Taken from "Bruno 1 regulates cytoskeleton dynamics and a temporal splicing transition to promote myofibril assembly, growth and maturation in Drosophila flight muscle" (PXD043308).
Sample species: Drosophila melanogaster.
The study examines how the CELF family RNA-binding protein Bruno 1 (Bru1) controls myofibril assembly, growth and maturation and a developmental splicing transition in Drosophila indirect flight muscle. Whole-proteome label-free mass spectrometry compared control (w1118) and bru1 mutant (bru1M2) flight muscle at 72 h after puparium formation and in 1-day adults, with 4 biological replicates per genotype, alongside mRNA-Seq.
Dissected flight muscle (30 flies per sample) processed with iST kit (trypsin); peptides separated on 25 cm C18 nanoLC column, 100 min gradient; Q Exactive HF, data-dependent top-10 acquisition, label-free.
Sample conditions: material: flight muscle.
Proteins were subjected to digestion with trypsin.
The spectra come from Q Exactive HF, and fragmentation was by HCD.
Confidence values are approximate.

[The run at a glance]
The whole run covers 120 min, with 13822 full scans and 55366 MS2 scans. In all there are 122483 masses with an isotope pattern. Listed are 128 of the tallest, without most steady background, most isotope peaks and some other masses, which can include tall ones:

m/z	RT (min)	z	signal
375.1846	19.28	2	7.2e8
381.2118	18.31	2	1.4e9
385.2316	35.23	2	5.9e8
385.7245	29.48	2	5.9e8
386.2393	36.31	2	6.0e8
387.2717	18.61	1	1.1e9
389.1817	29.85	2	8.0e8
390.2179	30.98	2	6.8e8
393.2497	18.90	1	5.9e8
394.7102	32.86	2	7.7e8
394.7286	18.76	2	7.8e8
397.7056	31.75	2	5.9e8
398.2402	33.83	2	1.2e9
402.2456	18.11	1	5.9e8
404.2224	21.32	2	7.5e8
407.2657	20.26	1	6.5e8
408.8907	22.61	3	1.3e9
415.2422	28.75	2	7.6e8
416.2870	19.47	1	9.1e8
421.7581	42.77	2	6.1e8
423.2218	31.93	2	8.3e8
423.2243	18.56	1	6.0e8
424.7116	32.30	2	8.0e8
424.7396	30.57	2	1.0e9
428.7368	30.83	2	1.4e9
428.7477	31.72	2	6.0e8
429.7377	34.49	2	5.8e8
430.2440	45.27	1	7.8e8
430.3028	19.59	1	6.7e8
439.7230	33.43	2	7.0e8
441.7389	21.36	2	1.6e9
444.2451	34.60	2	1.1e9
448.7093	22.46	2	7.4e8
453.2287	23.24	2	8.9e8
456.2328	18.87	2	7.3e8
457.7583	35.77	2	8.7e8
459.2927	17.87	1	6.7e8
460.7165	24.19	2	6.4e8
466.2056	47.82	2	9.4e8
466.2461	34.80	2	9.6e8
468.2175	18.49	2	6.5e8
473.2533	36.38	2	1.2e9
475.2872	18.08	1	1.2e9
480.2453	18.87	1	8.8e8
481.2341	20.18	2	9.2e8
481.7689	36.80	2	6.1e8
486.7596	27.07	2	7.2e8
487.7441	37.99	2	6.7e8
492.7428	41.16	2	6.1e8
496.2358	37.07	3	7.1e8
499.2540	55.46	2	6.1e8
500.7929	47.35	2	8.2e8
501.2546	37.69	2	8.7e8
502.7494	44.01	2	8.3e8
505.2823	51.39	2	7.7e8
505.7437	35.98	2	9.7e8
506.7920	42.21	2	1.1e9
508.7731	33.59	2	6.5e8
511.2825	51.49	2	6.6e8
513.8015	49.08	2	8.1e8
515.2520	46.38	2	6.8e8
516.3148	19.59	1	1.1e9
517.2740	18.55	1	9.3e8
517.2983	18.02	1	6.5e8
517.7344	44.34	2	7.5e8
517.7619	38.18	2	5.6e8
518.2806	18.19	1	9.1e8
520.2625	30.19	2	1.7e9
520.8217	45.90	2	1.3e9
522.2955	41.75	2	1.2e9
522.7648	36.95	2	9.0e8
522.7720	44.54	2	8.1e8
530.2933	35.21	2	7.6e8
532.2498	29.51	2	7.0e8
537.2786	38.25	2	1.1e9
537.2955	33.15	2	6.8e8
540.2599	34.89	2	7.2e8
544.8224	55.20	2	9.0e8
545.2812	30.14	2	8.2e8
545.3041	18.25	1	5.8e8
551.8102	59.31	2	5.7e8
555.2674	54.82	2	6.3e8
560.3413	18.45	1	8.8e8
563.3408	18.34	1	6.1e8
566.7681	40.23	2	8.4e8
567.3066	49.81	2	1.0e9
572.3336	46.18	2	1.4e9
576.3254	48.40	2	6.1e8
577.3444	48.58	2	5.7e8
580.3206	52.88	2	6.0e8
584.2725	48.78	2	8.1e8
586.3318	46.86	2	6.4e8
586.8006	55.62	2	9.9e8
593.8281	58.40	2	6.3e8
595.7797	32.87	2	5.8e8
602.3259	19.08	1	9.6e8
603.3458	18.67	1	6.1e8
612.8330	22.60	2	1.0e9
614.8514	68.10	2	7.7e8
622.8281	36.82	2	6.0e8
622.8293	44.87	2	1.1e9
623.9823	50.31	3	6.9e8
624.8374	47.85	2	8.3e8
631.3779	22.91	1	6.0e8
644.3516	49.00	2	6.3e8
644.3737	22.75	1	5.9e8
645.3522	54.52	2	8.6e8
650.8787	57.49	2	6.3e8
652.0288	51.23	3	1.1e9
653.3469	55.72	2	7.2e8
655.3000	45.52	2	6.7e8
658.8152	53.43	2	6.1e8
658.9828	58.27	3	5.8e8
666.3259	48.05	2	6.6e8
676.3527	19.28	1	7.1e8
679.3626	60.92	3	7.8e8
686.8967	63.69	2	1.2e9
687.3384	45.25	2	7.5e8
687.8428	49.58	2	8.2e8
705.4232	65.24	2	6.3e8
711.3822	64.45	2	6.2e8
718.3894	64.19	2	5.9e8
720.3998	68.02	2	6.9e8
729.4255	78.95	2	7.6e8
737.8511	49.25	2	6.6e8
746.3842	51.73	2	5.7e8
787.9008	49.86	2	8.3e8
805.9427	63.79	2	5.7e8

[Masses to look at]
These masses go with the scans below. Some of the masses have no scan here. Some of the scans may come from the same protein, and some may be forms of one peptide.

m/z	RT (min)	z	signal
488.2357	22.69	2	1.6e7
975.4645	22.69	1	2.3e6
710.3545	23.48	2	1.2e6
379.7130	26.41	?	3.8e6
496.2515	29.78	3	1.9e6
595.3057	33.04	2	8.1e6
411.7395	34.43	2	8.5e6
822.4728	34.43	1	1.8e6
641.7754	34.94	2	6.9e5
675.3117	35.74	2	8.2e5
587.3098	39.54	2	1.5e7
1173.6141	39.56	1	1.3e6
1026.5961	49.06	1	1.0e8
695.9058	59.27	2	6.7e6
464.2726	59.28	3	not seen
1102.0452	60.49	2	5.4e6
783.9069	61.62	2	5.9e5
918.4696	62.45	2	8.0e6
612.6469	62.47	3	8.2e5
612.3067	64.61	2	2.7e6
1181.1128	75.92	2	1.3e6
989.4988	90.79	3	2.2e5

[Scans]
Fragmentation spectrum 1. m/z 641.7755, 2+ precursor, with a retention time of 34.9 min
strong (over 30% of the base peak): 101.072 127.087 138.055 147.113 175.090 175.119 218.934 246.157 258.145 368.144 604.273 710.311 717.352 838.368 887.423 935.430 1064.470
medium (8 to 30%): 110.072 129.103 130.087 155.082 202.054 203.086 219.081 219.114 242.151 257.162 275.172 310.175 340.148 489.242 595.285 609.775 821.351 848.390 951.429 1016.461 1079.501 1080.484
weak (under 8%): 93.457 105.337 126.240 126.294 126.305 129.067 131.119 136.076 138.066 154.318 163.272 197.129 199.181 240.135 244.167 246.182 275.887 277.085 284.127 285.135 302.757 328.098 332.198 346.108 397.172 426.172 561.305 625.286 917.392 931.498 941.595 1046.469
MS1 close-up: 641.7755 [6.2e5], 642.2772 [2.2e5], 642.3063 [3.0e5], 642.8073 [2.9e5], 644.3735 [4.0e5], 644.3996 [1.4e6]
Candidates:
#1 AM(+15.99)ESMIDNEAR | 0.99
Labelled peaks: 175.119 -> y1 +R; 246.157 -> y2 +A; 489.242 -> y4 +NE; 604.273 -> y5 +D; 717.352 -> y6 +I; 848.390 -> y7 +M; 935.430 -> y8 +S; 1064.470 -> y9 +E; 219.081 -> b2 +AM(+15.99); 1046.469 -> y9-H2O; 155.082 -> b2-CH4SO; 284.127 -> b3-CH4SO; 609.775 -> prec-CH4SO++

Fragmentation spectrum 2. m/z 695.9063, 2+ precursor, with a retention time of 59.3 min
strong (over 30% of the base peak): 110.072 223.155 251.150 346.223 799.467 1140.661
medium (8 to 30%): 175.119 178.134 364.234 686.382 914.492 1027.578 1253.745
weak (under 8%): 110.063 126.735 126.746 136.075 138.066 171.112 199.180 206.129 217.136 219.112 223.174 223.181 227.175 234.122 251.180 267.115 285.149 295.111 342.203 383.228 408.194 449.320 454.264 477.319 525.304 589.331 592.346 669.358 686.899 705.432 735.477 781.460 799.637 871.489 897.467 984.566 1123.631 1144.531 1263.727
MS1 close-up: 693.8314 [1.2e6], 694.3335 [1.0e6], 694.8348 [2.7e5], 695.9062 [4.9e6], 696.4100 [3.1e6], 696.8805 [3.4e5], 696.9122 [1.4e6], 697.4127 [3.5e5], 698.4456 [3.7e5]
Candidates:
#1 HILIDLPTLAER | 0.99
Labelled peaks: 175.119 -> y1 +R; 589.331 -> y5; 686.382 -> y6 +P; 799.467 -> y7 +L; 914.492 -> y8 +D; 1027.578 -> y9 +I; 1140.661 -> y10 +L; 1253.745 -> y11 +I; 251.150 -> b2 +HI; 364.234 -> b3 +L; 477.319 -> b4 +I; 592.346 -> b5 +D; 705.432 -> b6 +L; 669.358 -> y6-NH3; 781.460 -> y7-H2O; 897.467 -> y8-NH3; 1123.631 -> y10-NH3; 346.223 -> b3-H2O; 223.155 -> a2; 449.320 -> a4; 686.899 -> prec-H2O++; 199.180 -> int(IL-CO); 227.175 -> int(IL); 342.203 -> int(LID); 383.228 -> int(PTLA); 110.072 -> imm H

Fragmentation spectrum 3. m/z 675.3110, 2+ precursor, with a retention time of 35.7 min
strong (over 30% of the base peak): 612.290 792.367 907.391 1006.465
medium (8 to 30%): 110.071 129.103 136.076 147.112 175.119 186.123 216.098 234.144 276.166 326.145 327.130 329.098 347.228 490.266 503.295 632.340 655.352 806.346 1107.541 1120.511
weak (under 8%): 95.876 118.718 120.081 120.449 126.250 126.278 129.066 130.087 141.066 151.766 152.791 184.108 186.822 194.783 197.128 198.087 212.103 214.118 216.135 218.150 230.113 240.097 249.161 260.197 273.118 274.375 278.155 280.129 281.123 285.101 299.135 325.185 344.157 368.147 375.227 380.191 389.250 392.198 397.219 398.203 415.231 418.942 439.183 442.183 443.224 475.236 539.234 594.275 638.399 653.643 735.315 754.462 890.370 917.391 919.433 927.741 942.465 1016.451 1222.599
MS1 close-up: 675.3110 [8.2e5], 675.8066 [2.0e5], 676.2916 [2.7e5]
Candidates:
#1 AGTNVDC(+57.02)ENLTR | 0.99
Labelled peaks: 175.119 -> y1 +R; 276.166 -> y2 +T; 389.250 -> y3 +L; 503.295 -> y4 +N; 632.340 -> y5 +E; 792.367 -> y6 +C(+57.02); 907.391 -> y7 +D; 1006.465 -> y8 +V; 1120.511 -> y9 +N; 129.066 -> b2 +AG; 230.113 -> b3 +T; 344.157 -> b4 +N; 443.224 -> b5 +V; 890.370 -> y7-NH3; 212.103 -> b3-H2O; 326.145 -> b4-H2O; 327.130 -> b4-NH3; 415.231 -> a5; 273.118 -> int(GTN)

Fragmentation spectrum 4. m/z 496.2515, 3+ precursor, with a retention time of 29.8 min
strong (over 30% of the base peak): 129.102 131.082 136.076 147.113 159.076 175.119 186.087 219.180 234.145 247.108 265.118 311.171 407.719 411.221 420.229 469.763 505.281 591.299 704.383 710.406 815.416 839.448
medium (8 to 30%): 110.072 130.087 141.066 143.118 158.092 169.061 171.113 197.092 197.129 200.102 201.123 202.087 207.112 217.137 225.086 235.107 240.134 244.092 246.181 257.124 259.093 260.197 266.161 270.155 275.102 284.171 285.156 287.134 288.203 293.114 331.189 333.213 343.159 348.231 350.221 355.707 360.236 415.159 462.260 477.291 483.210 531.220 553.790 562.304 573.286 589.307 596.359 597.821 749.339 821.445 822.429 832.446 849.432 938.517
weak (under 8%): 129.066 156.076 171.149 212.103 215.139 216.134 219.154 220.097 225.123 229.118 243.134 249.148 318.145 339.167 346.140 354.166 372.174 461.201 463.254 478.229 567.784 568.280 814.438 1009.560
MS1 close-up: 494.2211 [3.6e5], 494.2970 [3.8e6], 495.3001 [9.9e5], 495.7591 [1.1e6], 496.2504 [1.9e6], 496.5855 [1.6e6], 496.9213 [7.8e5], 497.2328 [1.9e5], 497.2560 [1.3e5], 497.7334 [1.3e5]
Candidates:
#1 EYANAVENVHK(+57.02)R | 0.90
Labelled peaks: 175.119 -> y1 +R; 360.236 -> y2 +K(+57.02); 249.148 -> y3++ +H; 596.359 -> y4 +V; 710.406 -> y5 +N; 355.707 -> y5++; 839.448 -> y6 +E; 420.229 -> y6++; 938.517 -> y7 +V; 469.763 -> y7++; 1009.560 -> y8 +A; 505.281 -> y8++; 562.304 -> y9++ +N; 597.821 -> y10++ +A; 293.114 -> b2 +EY; 158.092 -> y1-NH3; 821.445 -> y6-H2O; 822.429 -> y6-NH3; 411.221 -> y6-H2O++; 553.790 -> y9-NH3++; 589.307 -> y10-NH3++; 275.102 -> b2-H2O; 346.140 -> b3-H2O; 531.220 -> b5-H2O; 265.118 -> a2; 257.124 -> int(ANA); 285.156 -> int(NAV); 343.159 -> int(VEN); 110.072 -> imm H; 136.076 -> imm Y

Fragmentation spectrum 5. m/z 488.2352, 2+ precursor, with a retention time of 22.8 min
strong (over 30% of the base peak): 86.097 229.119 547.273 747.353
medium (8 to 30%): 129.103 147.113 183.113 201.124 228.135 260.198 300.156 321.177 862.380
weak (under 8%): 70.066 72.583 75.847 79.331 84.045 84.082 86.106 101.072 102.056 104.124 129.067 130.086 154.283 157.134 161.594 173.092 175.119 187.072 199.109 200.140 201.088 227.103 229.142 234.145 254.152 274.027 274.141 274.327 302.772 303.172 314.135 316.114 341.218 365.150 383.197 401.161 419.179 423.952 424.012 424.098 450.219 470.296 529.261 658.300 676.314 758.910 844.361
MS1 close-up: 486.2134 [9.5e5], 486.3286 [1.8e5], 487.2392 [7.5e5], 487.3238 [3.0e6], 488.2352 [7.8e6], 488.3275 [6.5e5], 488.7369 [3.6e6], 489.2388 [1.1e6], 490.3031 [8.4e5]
Candidates:
#1 LDAEPESSK | 0.99
Labelled peaks: 147.113 -> y1 +K; 234.145 -> y2 +S; 321.177 -> y3 +S; 450.219 -> y4 +E; 547.273 -> y5 +P; 274.141 -> y5++; 676.314 -> y6 +E; 747.353 -> y7 +A; 862.380 -> y8 +D; 229.119 -> b2 +LD; 300.156 -> b3 +A; 129.103 -> y1-H2O; 130.086 -> y1-NH3; 529.261 -> y5-H2O; 658.300 -> y6-H2O; 201.124 -> a2; 173.092 -> int(AE-CO); 187.072 -> int(DA); 199.109 -> int(EP-CO); 201.088 -> int(AE); 227.103 -> int(EP); 314.135 -> int(PES); 316.114 -> int(DAE); 70.066 -> imm P; 84.045 -> imm E-H2O; 84.082 -> imm K-NH3; 86.097 -> imm L/I; 102.056 -> imm E

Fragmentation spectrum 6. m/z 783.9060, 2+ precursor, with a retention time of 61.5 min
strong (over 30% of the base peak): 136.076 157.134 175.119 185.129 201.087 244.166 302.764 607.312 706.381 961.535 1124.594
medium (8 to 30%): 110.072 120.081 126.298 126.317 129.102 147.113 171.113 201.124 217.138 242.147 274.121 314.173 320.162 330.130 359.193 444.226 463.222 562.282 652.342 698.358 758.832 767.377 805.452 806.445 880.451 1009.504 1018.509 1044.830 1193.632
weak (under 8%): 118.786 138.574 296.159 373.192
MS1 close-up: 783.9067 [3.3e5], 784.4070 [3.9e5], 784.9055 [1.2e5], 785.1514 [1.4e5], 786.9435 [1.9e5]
Candidates:
#1 IAEEYGVVVTFDPK | 0.99
Labelled peaks: 147.113 -> y1 +K; 244.166 -> y2 +P; 359.193 -> y3 +D; 607.312 -> y5 +TF; 706.381 -> y6 +V; 805.452 -> y7 +V; 961.535 -> y9 +GV; 1124.594 -> y10 +Y; 185.129 -> b2 +IA; 314.173 -> b3 +E; 129.102 -> y1-H2O; 296.159 -> b3-H2O; 157.134 -> a2; 201.087 -> int(AE); 201.124 -> int(VT); 320.162 -> int(YGV); 330.130 -> int(AEE); 463.222 -> int(VTFD); 120.081 -> imm F; 136.076 -> imm Y

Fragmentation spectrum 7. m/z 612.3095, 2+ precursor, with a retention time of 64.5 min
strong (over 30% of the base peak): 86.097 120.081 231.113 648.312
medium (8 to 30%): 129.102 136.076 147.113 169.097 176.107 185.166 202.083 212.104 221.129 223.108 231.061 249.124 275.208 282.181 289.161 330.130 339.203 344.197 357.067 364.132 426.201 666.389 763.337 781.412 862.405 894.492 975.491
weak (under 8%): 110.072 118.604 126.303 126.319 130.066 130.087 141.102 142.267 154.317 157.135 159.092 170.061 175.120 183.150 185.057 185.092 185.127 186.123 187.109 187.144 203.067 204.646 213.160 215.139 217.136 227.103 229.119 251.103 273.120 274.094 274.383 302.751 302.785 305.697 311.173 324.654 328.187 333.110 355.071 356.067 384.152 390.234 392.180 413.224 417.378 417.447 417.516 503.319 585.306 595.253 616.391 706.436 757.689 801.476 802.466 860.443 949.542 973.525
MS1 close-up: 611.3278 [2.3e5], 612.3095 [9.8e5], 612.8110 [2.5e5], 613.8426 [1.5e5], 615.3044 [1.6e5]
Candidates:
#1 FTLVDPFDGGR | 0.99
Labelled peaks: 175.120 -> y1 +R; 289.161 -> y3 +GG; 648.312 -> y6 +PFD; 324.654 -> y6++; 763.337 -> y7 +D; 862.405 -> y8 +V; 975.491 -> y9 +L; 249.124 -> b2 +FT; 231.113 -> b2-H2O; 344.197 -> b3-H2O; 221.129 -> a2; 185.166 -> int(LV-CO); 187.144 -> int(TL-CO); 213.160 -> int(LV); 215.139 -> int(TL); 328.187 -> int(LVD); 86.097 -> imm L/I; 120.081 -> imm F

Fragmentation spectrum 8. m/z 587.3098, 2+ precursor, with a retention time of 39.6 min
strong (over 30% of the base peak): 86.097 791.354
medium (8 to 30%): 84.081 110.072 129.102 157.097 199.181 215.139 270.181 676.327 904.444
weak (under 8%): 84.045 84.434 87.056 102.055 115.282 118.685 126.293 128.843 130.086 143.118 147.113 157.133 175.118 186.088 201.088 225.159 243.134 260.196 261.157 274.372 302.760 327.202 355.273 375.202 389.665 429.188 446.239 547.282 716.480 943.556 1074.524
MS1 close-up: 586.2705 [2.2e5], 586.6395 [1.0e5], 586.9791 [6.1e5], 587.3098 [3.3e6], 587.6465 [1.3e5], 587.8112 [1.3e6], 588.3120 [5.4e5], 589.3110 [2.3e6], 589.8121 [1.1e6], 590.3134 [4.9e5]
Candidates:
#1 VGLIDETANNK | 0.99
Labelled peaks: 147.113 -> y1 +K; 261.157 -> y2 +N; 375.202 -> y3 +N; 446.239 -> y4 +A; 547.282 -> y5 +T; 676.327 -> y6 +E; 791.354 -> y7 +D; 904.444 -> y8 +I; 1074.524 -> y10 +GL; 157.097 -> b2 +VG; 270.181 -> b3 +L; 130.086 -> y1-NH3; 129.102 -> a2; 186.088 -> int(AN); 84.045 -> imm E-H2O; 84.081 -> imm K-NH3; 86.097 -> imm L/I; 87.056 -> imm N; 102.055 -> imm E

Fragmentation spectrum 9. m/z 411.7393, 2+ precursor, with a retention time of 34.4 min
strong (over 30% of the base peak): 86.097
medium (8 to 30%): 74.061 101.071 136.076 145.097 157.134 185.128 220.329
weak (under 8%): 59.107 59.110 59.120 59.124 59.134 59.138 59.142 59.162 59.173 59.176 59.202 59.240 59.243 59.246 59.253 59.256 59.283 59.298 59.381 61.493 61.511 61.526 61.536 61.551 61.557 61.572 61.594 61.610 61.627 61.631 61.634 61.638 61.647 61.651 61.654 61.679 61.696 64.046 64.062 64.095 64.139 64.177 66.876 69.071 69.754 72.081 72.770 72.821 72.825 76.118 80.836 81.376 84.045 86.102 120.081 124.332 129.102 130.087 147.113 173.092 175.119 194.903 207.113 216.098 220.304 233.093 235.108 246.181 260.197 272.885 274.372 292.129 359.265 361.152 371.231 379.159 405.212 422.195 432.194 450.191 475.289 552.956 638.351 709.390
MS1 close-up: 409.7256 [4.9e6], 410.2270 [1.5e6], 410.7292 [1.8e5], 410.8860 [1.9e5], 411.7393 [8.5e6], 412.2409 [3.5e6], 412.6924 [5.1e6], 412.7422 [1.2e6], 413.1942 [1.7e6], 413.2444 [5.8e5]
Candidates:
#1 IAYSQIK | 0.95
Labelled peaks: 147.113 -> y1 +K; 260.197 -> y2 +I; 475.289 -> y4 +SQ; 638.351 -> y5 +Y; 709.390 -> y6 +A; 185.128 -> b2 +IA; 129.102 -> y1-H2O; 130.087 -> y1-NH3; 371.231 -> y3-NH3; 157.134 -> a2; 207.113 -> int(AY-CO); 216.098 -> int(SQ); 235.108 -> int(AY); 361.152 -> int(YSQ-H2O); 379.159 -> int(YSQ); 84.045 -> imm Q-NH3; 86.097 -> imm L/I; 101.071 -> imm Q; 136.076 -> imm Y

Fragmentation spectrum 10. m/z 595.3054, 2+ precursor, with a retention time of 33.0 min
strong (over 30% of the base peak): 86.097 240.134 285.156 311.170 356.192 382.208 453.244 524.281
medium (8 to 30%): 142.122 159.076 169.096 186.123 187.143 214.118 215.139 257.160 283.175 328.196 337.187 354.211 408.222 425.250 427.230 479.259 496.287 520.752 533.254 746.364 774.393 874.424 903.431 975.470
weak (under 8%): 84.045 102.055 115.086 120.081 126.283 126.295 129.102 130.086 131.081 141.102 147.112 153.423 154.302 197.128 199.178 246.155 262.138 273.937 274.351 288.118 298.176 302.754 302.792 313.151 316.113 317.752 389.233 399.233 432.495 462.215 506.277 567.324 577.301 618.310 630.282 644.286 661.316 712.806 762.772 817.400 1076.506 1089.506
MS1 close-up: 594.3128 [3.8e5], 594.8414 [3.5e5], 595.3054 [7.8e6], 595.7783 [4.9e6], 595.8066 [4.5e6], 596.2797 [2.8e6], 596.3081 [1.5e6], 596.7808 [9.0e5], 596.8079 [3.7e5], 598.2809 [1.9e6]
Candidates:
#1 ITTGAQNDLEK | 0.99
Labelled peaks: 147.112 -> y1 +K; 389.233 -> y3 +LE; 618.310 -> y5 +ND; 746.364 -> y6 +Q; 817.400 -> y7 +A; 874.424 -> y8 +G; 975.470 -> y9 +T; 1076.506 -> y10 +T; 215.139 -> b2 +IT; 129.102 -> y1-H2O; 130.086 -> y1-NH3; 197.128 -> b2-H2O; 298.176 -> b3-H2O; 187.143 -> a2; 84.045 -> imm E-H2O; 86.097 -> imm L/I; 102.055 -> imm E
Looks chimeric with: TGEELQAAEDK, 2+, precursor 595.78. Ions: 159.076 -> b2; 262.138 -> y2; 288.118 -> b3; 462.215 -> y4; 533.254 -> y5; 661.316 -> y6; 774.393 -> y7; 1089.506 -> y10

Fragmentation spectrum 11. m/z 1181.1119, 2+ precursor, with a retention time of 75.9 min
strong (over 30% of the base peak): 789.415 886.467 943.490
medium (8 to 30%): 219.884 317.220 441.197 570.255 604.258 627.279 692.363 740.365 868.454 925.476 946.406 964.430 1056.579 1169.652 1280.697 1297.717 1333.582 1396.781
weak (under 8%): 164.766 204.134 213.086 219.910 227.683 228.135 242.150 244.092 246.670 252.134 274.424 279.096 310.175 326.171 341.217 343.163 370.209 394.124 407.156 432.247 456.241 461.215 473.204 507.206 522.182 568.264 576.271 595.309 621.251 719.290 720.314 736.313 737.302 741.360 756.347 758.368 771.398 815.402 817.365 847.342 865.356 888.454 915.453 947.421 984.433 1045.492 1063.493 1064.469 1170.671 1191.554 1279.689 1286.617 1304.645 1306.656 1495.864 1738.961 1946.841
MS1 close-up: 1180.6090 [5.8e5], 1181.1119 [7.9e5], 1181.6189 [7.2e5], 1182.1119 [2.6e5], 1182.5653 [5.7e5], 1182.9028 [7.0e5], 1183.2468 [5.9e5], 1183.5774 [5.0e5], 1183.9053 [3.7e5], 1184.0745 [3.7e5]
Candidates:
#1 ETLDYDQVVQLIGPPPYDLGK at M+1 | 0.99
Labelled peaks: 204.134 -> y2 +GK; 317.220 -> y3 +L; 432.247 -> y4 +D; 595.309 -> y5 +Y; 692.363 -> y6 +P; 789.415 -> y7 +P; 886.467 -> y8 +P; 943.490 -> y9 +G; 1056.579 -> y10 +I; 1169.652 -> y11 +L; 1297.717 -> y12 +Q; 1396.781 -> y13 +V; 1495.864 -> y14 +V; 1738.961 -> y16 +DQ; 737.302 -> b6; 865.356 -> b7 +Q; 964.430 -> b8 +V; 1063.493 -> b9 +V; 1191.554 -> b10 +Q; 1304.645 -> b11 +L; 771.398 -> y7-H2O; 868.454 -> y8-H2O; 925.476 -> y9-H2O; 1279.689 -> y12-H2O; 1280.697 -> y12-NH3; 213.086 -> b2-H2O; 326.171 -> b3-H2O; 441.197 -> b4-H2O; 604.258 -> b5-H2O; 719.290 -> b6-H2O; 847.342 -> b7-H2O; 946.406 -> b8-H2O; 1045.492 -> b9-H2O; 1286.617 -> b11-H2O; 228.135 -> int(QV); 242.150 -> int(QL); 244.092 -> int(DQ); 252.134 -> int(GPP); 279.096 -> int(DY); 341.217 -> int(VQL); 343.163 -> int(DQV); 394.124 -> int(DYD); 407.156 -> int(YDQ); 473.204 -> int(PPYD); 507.206 -> int(LDYD); 522.182 -> int(DYDQ); 570.255 -> int(PPPYD)

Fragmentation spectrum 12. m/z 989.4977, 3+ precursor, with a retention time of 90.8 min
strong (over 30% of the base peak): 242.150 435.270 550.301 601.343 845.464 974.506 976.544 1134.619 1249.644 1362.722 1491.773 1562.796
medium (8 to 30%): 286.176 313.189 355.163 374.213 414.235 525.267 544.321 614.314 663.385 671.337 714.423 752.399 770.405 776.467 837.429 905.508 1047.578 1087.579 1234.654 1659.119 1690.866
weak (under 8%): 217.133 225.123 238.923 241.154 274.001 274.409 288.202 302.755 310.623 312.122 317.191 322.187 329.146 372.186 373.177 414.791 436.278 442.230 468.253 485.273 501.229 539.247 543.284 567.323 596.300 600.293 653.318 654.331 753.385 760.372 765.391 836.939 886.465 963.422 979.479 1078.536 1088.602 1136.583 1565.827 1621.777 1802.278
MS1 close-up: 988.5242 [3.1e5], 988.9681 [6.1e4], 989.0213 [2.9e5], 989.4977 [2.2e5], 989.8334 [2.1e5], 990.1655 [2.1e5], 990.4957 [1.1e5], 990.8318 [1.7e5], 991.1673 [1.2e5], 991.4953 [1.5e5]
Candidates:
#1 AVATEAQVPFLSMNGSEFIEMIGGLGAAR | 0.98
Labelled peaks: 317.191 -> y3 +AAR; 374.213 -> y4 +G; 544.321 -> y6 +GL; 601.343 -> y7 +G; 714.423 -> y8 +I; 845.464 -> y9 +M; 974.506 -> y10 +E; 1087.579 -> y11 +I; 1234.654 -> y12 +F; 1621.777 -> y16; 242.150 -> b3 +AVA; 543.284 -> b6 +TEA; 671.337 -> b7 +Q; 770.405 -> b8 +V; 525.267 -> b6-H2O; 653.318 -> b7-H2O; 752.399 -> b8-H2O; 753.385 -> b8-NH3; 313.189 -> int(LGAA); 329.146 -> int(EAQ)
Looks chimeric with: TAIQAEIDSAAELIDFIR, 2+, precursor 988.53. Ions: 286.176 -> b3; 288.202 -> y2; 414.235 -> b4; 435.270 -> y3; 485.273 -> b5; 614.314 -> b6; 663.385 -> y5; 776.467 -> y6; 905.508 -> y7; 976.544 -> y8; 1047.578 -> y9; 1134.619 -> y10; 1249.644 -> y11; 1362.722 -> y12; 1491.773 -> y13; 1562.796 -> y14; 1690.866 -> y15

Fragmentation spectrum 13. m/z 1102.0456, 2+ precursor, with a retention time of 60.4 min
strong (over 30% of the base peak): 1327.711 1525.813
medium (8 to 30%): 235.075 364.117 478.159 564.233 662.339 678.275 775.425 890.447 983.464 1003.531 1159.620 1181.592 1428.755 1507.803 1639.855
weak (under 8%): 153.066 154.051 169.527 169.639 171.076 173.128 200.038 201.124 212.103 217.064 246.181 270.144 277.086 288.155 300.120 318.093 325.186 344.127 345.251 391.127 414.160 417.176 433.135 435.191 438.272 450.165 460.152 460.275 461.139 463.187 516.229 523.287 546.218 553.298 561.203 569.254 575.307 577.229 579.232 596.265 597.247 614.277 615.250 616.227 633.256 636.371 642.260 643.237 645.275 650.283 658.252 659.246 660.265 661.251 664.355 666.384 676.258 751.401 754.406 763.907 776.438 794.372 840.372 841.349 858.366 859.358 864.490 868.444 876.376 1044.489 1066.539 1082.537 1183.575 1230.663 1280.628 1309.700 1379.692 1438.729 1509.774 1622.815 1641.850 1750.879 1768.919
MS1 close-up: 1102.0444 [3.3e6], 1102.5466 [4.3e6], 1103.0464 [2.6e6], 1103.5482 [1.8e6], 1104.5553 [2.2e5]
Candidates:
#1 TVSM(+15.99)ENPTPAGVIDISDDVVK | 0.99
Labelled peaks: 246.181 -> y2 +VK; 345.251 -> y3 +V; 460.275 -> y4 +D; 575.307 -> y5 +D; 662.339 -> y6 +S; 775.425 -> y7 +I; 890.447 -> y8 +D; 1003.531 -> y9 +I; 1159.620 -> y11 +GV; 1230.663 -> y12 +A; 1327.711 -> y13 +P; 664.355 -> y13++; 1428.755 -> y14 +T; 1525.813 -> y15 +P; 1639.855 -> y16 +N; 201.124 -> b2 +TV; 288.155 -> b3 +S; 435.191 -> b4 +M(+15.99); 564.233 -> b5 +E; 678.275 -> b6 +N; 876.376 -> b8 +PT; 1309.700 -> y13-H2O; 1507.803 -> y15-H2O; 754.406 -> y15-H2O++; 1622.815 -> y16-NH3; 1750.879 -> y17-H2O; 270.144 -> b3-H2O; 417.176 -> b4-H2O; 546.218 -> b5-H2O; 614.277 -> b6-CH4SO; 660.265 -> b6-H2O; 661.251 -> b6-NH3; 858.366 -> b8-H2O; 859.358 -> b8-NH3; 173.128 -> a2; 650.283 -> a6; 212.103 -> int(NP); 217.064 -> int(SM(+15.99)-H2O); 235.075 -> int(SM(+15.99)); 277.086 -> int(M(+15.99)E); 318.093 -> int(SDD); 325.186 -> int(PAGV); 364.117 -> int(SM(+15.99)E); 391.127 -> int(M(+15.99)EN); 438.272 -> int(PAGVI); 463.187 -> int(VSM(+15.99)E); 478.159 -> int(SM(+15.99)EN); 523.287 -> int(PTPAGV); 553.298 -> int(PAGVID)

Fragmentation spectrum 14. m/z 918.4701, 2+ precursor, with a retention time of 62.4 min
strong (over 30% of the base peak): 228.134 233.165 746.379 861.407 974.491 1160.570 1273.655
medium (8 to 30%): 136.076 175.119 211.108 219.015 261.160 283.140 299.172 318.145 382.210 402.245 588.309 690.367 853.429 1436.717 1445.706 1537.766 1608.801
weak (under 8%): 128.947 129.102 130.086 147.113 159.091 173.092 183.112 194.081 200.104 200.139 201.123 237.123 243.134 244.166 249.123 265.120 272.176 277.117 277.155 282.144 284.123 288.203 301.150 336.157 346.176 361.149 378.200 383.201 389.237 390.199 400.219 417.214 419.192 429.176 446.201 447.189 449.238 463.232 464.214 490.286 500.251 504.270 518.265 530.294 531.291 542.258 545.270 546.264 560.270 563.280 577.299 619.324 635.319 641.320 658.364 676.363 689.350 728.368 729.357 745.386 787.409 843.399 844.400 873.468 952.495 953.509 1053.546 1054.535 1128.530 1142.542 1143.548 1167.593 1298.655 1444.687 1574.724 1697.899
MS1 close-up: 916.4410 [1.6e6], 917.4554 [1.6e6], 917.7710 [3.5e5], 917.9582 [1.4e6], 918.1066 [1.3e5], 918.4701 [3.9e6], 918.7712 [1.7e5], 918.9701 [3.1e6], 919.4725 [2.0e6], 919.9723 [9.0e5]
Candidates:
#1 VQATYLWIDGTGENIR | 0.99
Labelled peaks: 175.119 -> y1 +R; 288.203 -> y2 +I; 402.245 -> y3 +N; 531.291 -> y4 +E; 588.309 -> y5 +G; 746.379 -> y7 +GT; 861.407 -> y8 +D; 974.491 -> y9 +I; 1160.570 -> y10 +W; 1273.655 -> y11 +L; 1436.717 -> y12 +Y; 1537.766 -> y13 +T; 1608.801 -> y14 +A; 228.134 -> b2 +VQ; 299.172 -> b3 +A; 400.219 -> b4 +T; 563.280 -> b5 +Y; 676.363 -> b6 +L; 728.368 -> y7-H2O; 729.357 -> y7-NH3; 843.399 -> y8-H2O; 1143.548 -> y10-NH3; 211.108 -> b2-NH3; 282.144 -> b3-NH3; 382.210 -> b4-H2O; 545.270 -> b5-H2O; 200.139 -> a2; 173.092 -> int(AT); 200.104 -> int(QA); 237.123 -> int(TY-CO); 265.120 -> int(TY); 277.155 -> int(YL); 283.140 -> int(QAT-H2O); 301.150 -> int(QAT); 318.145 -> int(ATY-H2O); 336.157 -> int(ATY); 378.200 -> int(TYL); 449.238 -> int(ATYL); 463.232 -> int(YLW); 464.214 -> int(QATY); 136.076 -> imm Y; 159.091 -> imm W
Looks chimeric with: LFEGGYNTVYAETLEK, 2+, precursor 917.46. Ions: 147.113 -> y1; 261.160 -> b2; 389.237 -> y3; 390.199 -> b3; 490.286 -> y4; 690.367 -> y6; 853.429 -> y7; 952.495 -> y8; 1053.546 -> y9; 1167.593 -> y10; 1444.687 -> y13

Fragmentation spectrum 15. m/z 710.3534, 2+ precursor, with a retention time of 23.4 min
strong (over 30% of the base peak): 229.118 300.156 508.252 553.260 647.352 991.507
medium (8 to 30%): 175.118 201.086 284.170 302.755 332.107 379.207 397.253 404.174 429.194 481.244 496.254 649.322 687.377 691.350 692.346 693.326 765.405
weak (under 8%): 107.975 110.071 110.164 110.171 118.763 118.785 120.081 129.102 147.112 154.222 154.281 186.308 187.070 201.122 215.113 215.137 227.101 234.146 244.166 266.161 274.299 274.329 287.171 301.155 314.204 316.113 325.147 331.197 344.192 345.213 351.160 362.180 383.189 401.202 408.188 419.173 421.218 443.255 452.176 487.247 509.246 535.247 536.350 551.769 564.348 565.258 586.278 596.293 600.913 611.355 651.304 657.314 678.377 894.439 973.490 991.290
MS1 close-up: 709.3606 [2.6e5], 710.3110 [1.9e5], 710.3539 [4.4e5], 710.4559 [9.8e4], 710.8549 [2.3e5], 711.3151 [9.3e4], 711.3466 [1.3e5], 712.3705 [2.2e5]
Compared with scan 5, the neutral mass is about 444.24 Da heavier. Shared peaks include that scan's b2, b3, y1 and y2. Moved by the same mass, divided by the ion's charge: that scan's y3 to 765.405 (y7 here), y4 to 894.439 (y8 here), y5 to 991.507 (y9 here), y5++ to 496.254 (y9++ here).
Candidates:
#1 LDAEPESSK(+57.02)ATSK | 0.70
Labelled peaks: 147.112 -> y1 +K; 234.146 -> y2 +S; 678.377 -> y6; 765.405 -> y7 +S; 894.439 -> y8 +E; 991.507 -> y9 +P; 496.254 -> y9++; 596.293 -> y11++ +AE; 229.118 -> b2 +LD; 300.156 -> b3 +A; 429.194 -> b4 +E; 129.102 -> y1-H2O; 973.490 -> y9-H2O; 487.247 -> y9-H2O++; 551.769 -> y10-H2O++; 201.122 -> a2; 401.202 -> a4; 316.113 -> int(DAE); 344.192 -> int(SK(+57.02)A); 586.278 -> int(PESSK(+57.02)); 657.314 -> int(PESSK(+57.02)A)

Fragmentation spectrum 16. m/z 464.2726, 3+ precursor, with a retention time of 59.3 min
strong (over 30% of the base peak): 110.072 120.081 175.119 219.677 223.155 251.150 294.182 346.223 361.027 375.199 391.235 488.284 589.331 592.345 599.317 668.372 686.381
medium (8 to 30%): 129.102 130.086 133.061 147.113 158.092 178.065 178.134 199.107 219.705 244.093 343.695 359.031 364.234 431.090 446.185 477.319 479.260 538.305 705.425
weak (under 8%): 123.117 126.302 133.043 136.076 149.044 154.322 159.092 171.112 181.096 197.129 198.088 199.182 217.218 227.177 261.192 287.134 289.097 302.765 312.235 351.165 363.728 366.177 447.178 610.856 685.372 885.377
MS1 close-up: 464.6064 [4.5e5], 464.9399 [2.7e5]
Same neutral mass as scan 2, at another charge and at about the same time. The peaks in common include that scan's b2, b3, b4, b5, b6, y1, y5 and y6.
Candidates:
#1 HILIDLPTLAER | 0.99
Labelled peaks: 175.119 -> y1 +R; 375.199 -> y3 +AE; 488.284 -> y4 +L; 589.331 -> y5 +T; 686.381 -> y6 +P; 343.695 -> y6++; 251.150 -> b2 +HI; 364.234 -> b3 +L; 477.319 -> b4 +I; 592.345 -> b5 +D; 705.425 -> b6 +L; 158.092 -> y1-NH3; 287.134 -> y2-NH3; 668.372 -> y6-H2O; 391.235 -> y7-H2O++; 346.223 -> b3-H2O; 223.155 -> a2; 171.112 -> int(PT-CO); 181.096 -> int(PT-H2O); 199.107 -> int(PT); 199.182 -> int(IL-CO); 227.177 -> int(IL); 110.072 -> imm H

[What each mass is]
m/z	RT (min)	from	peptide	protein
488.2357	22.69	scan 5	LDAEPESSK	Chchd3
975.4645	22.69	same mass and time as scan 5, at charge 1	LDAEPESSK	Chchd3
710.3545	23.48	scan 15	LDAEPESSK(+57.02)ATSK (uncertain)	Chchd3, if the peptide is right
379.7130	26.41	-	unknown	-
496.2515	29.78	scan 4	EYANAVENVHK(+57.02)R	Chchd3
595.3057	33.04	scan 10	ITTGAQNDLEK	Spg7
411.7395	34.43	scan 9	IAYSQIK	Spg7
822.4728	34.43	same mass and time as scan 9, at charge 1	IAYSQIK	Spg7
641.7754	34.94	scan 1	AM(+15.99)ESMIDNEAR	Spg7
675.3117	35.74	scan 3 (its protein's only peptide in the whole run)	AGTNVDC(+57.02)ENLTR	Drice (rests on one peptide)
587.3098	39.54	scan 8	VGLIDETANNK	Enoyl-CoA delta isomerase 1, mitochondrial (Q9VL68)
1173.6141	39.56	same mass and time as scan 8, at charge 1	VGLIDETANNK	Enoyl-CoA delta isomerase 1, mitochondrial (Q9VL68)
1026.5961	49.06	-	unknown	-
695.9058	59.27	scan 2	HILIDLPTLAER	Spg7
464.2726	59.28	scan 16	HILIDLPTLAER	Spg7
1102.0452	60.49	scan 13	TVSM(+15.99)ENPTPAGVIDISDDVVK	Chchd3
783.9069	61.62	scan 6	IAEEYGVVVTFDPK	Gs1
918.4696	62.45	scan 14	VQATYLWIDGTGENIR	Gs1
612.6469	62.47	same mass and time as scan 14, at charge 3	VQATYLWIDGTGENIR	Gs1
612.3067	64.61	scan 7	FTLVDPFDGGR	Spg7
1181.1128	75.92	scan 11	ETLDYDQVVQLIGPPPYDLGK at M+1	Spg7
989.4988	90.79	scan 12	AVATEAQVPFLSMNGSEFIEMIGGLGAAR	Spg7

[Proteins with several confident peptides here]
- Scans 1, 2, 7, 9, 10, 11, 12 and 16: 7 peptides of EG:100G10.7 protein (Spg7, O76867). These scans cover residues 326-336, 393-421, 508-519, 677-687, 691-697, 733-743 and 775-795 of its 819 residues.
- Scans 4, 5 and 13: 3 peptides of D.melanogaster coding region cloned by GAL4 enhancer trap line (Chchd3, Q24269). These scans cover residues 13-33, 139-150 and 203-211 of its 223 residues. Scan 15 may belong here too.
- Scans 6 and 14: 2 peptides of Glutamine synthetase 1, mitochondrial (Gs1, P20477). These scans cover residues 62-77 and 264-277 of its 399 residues.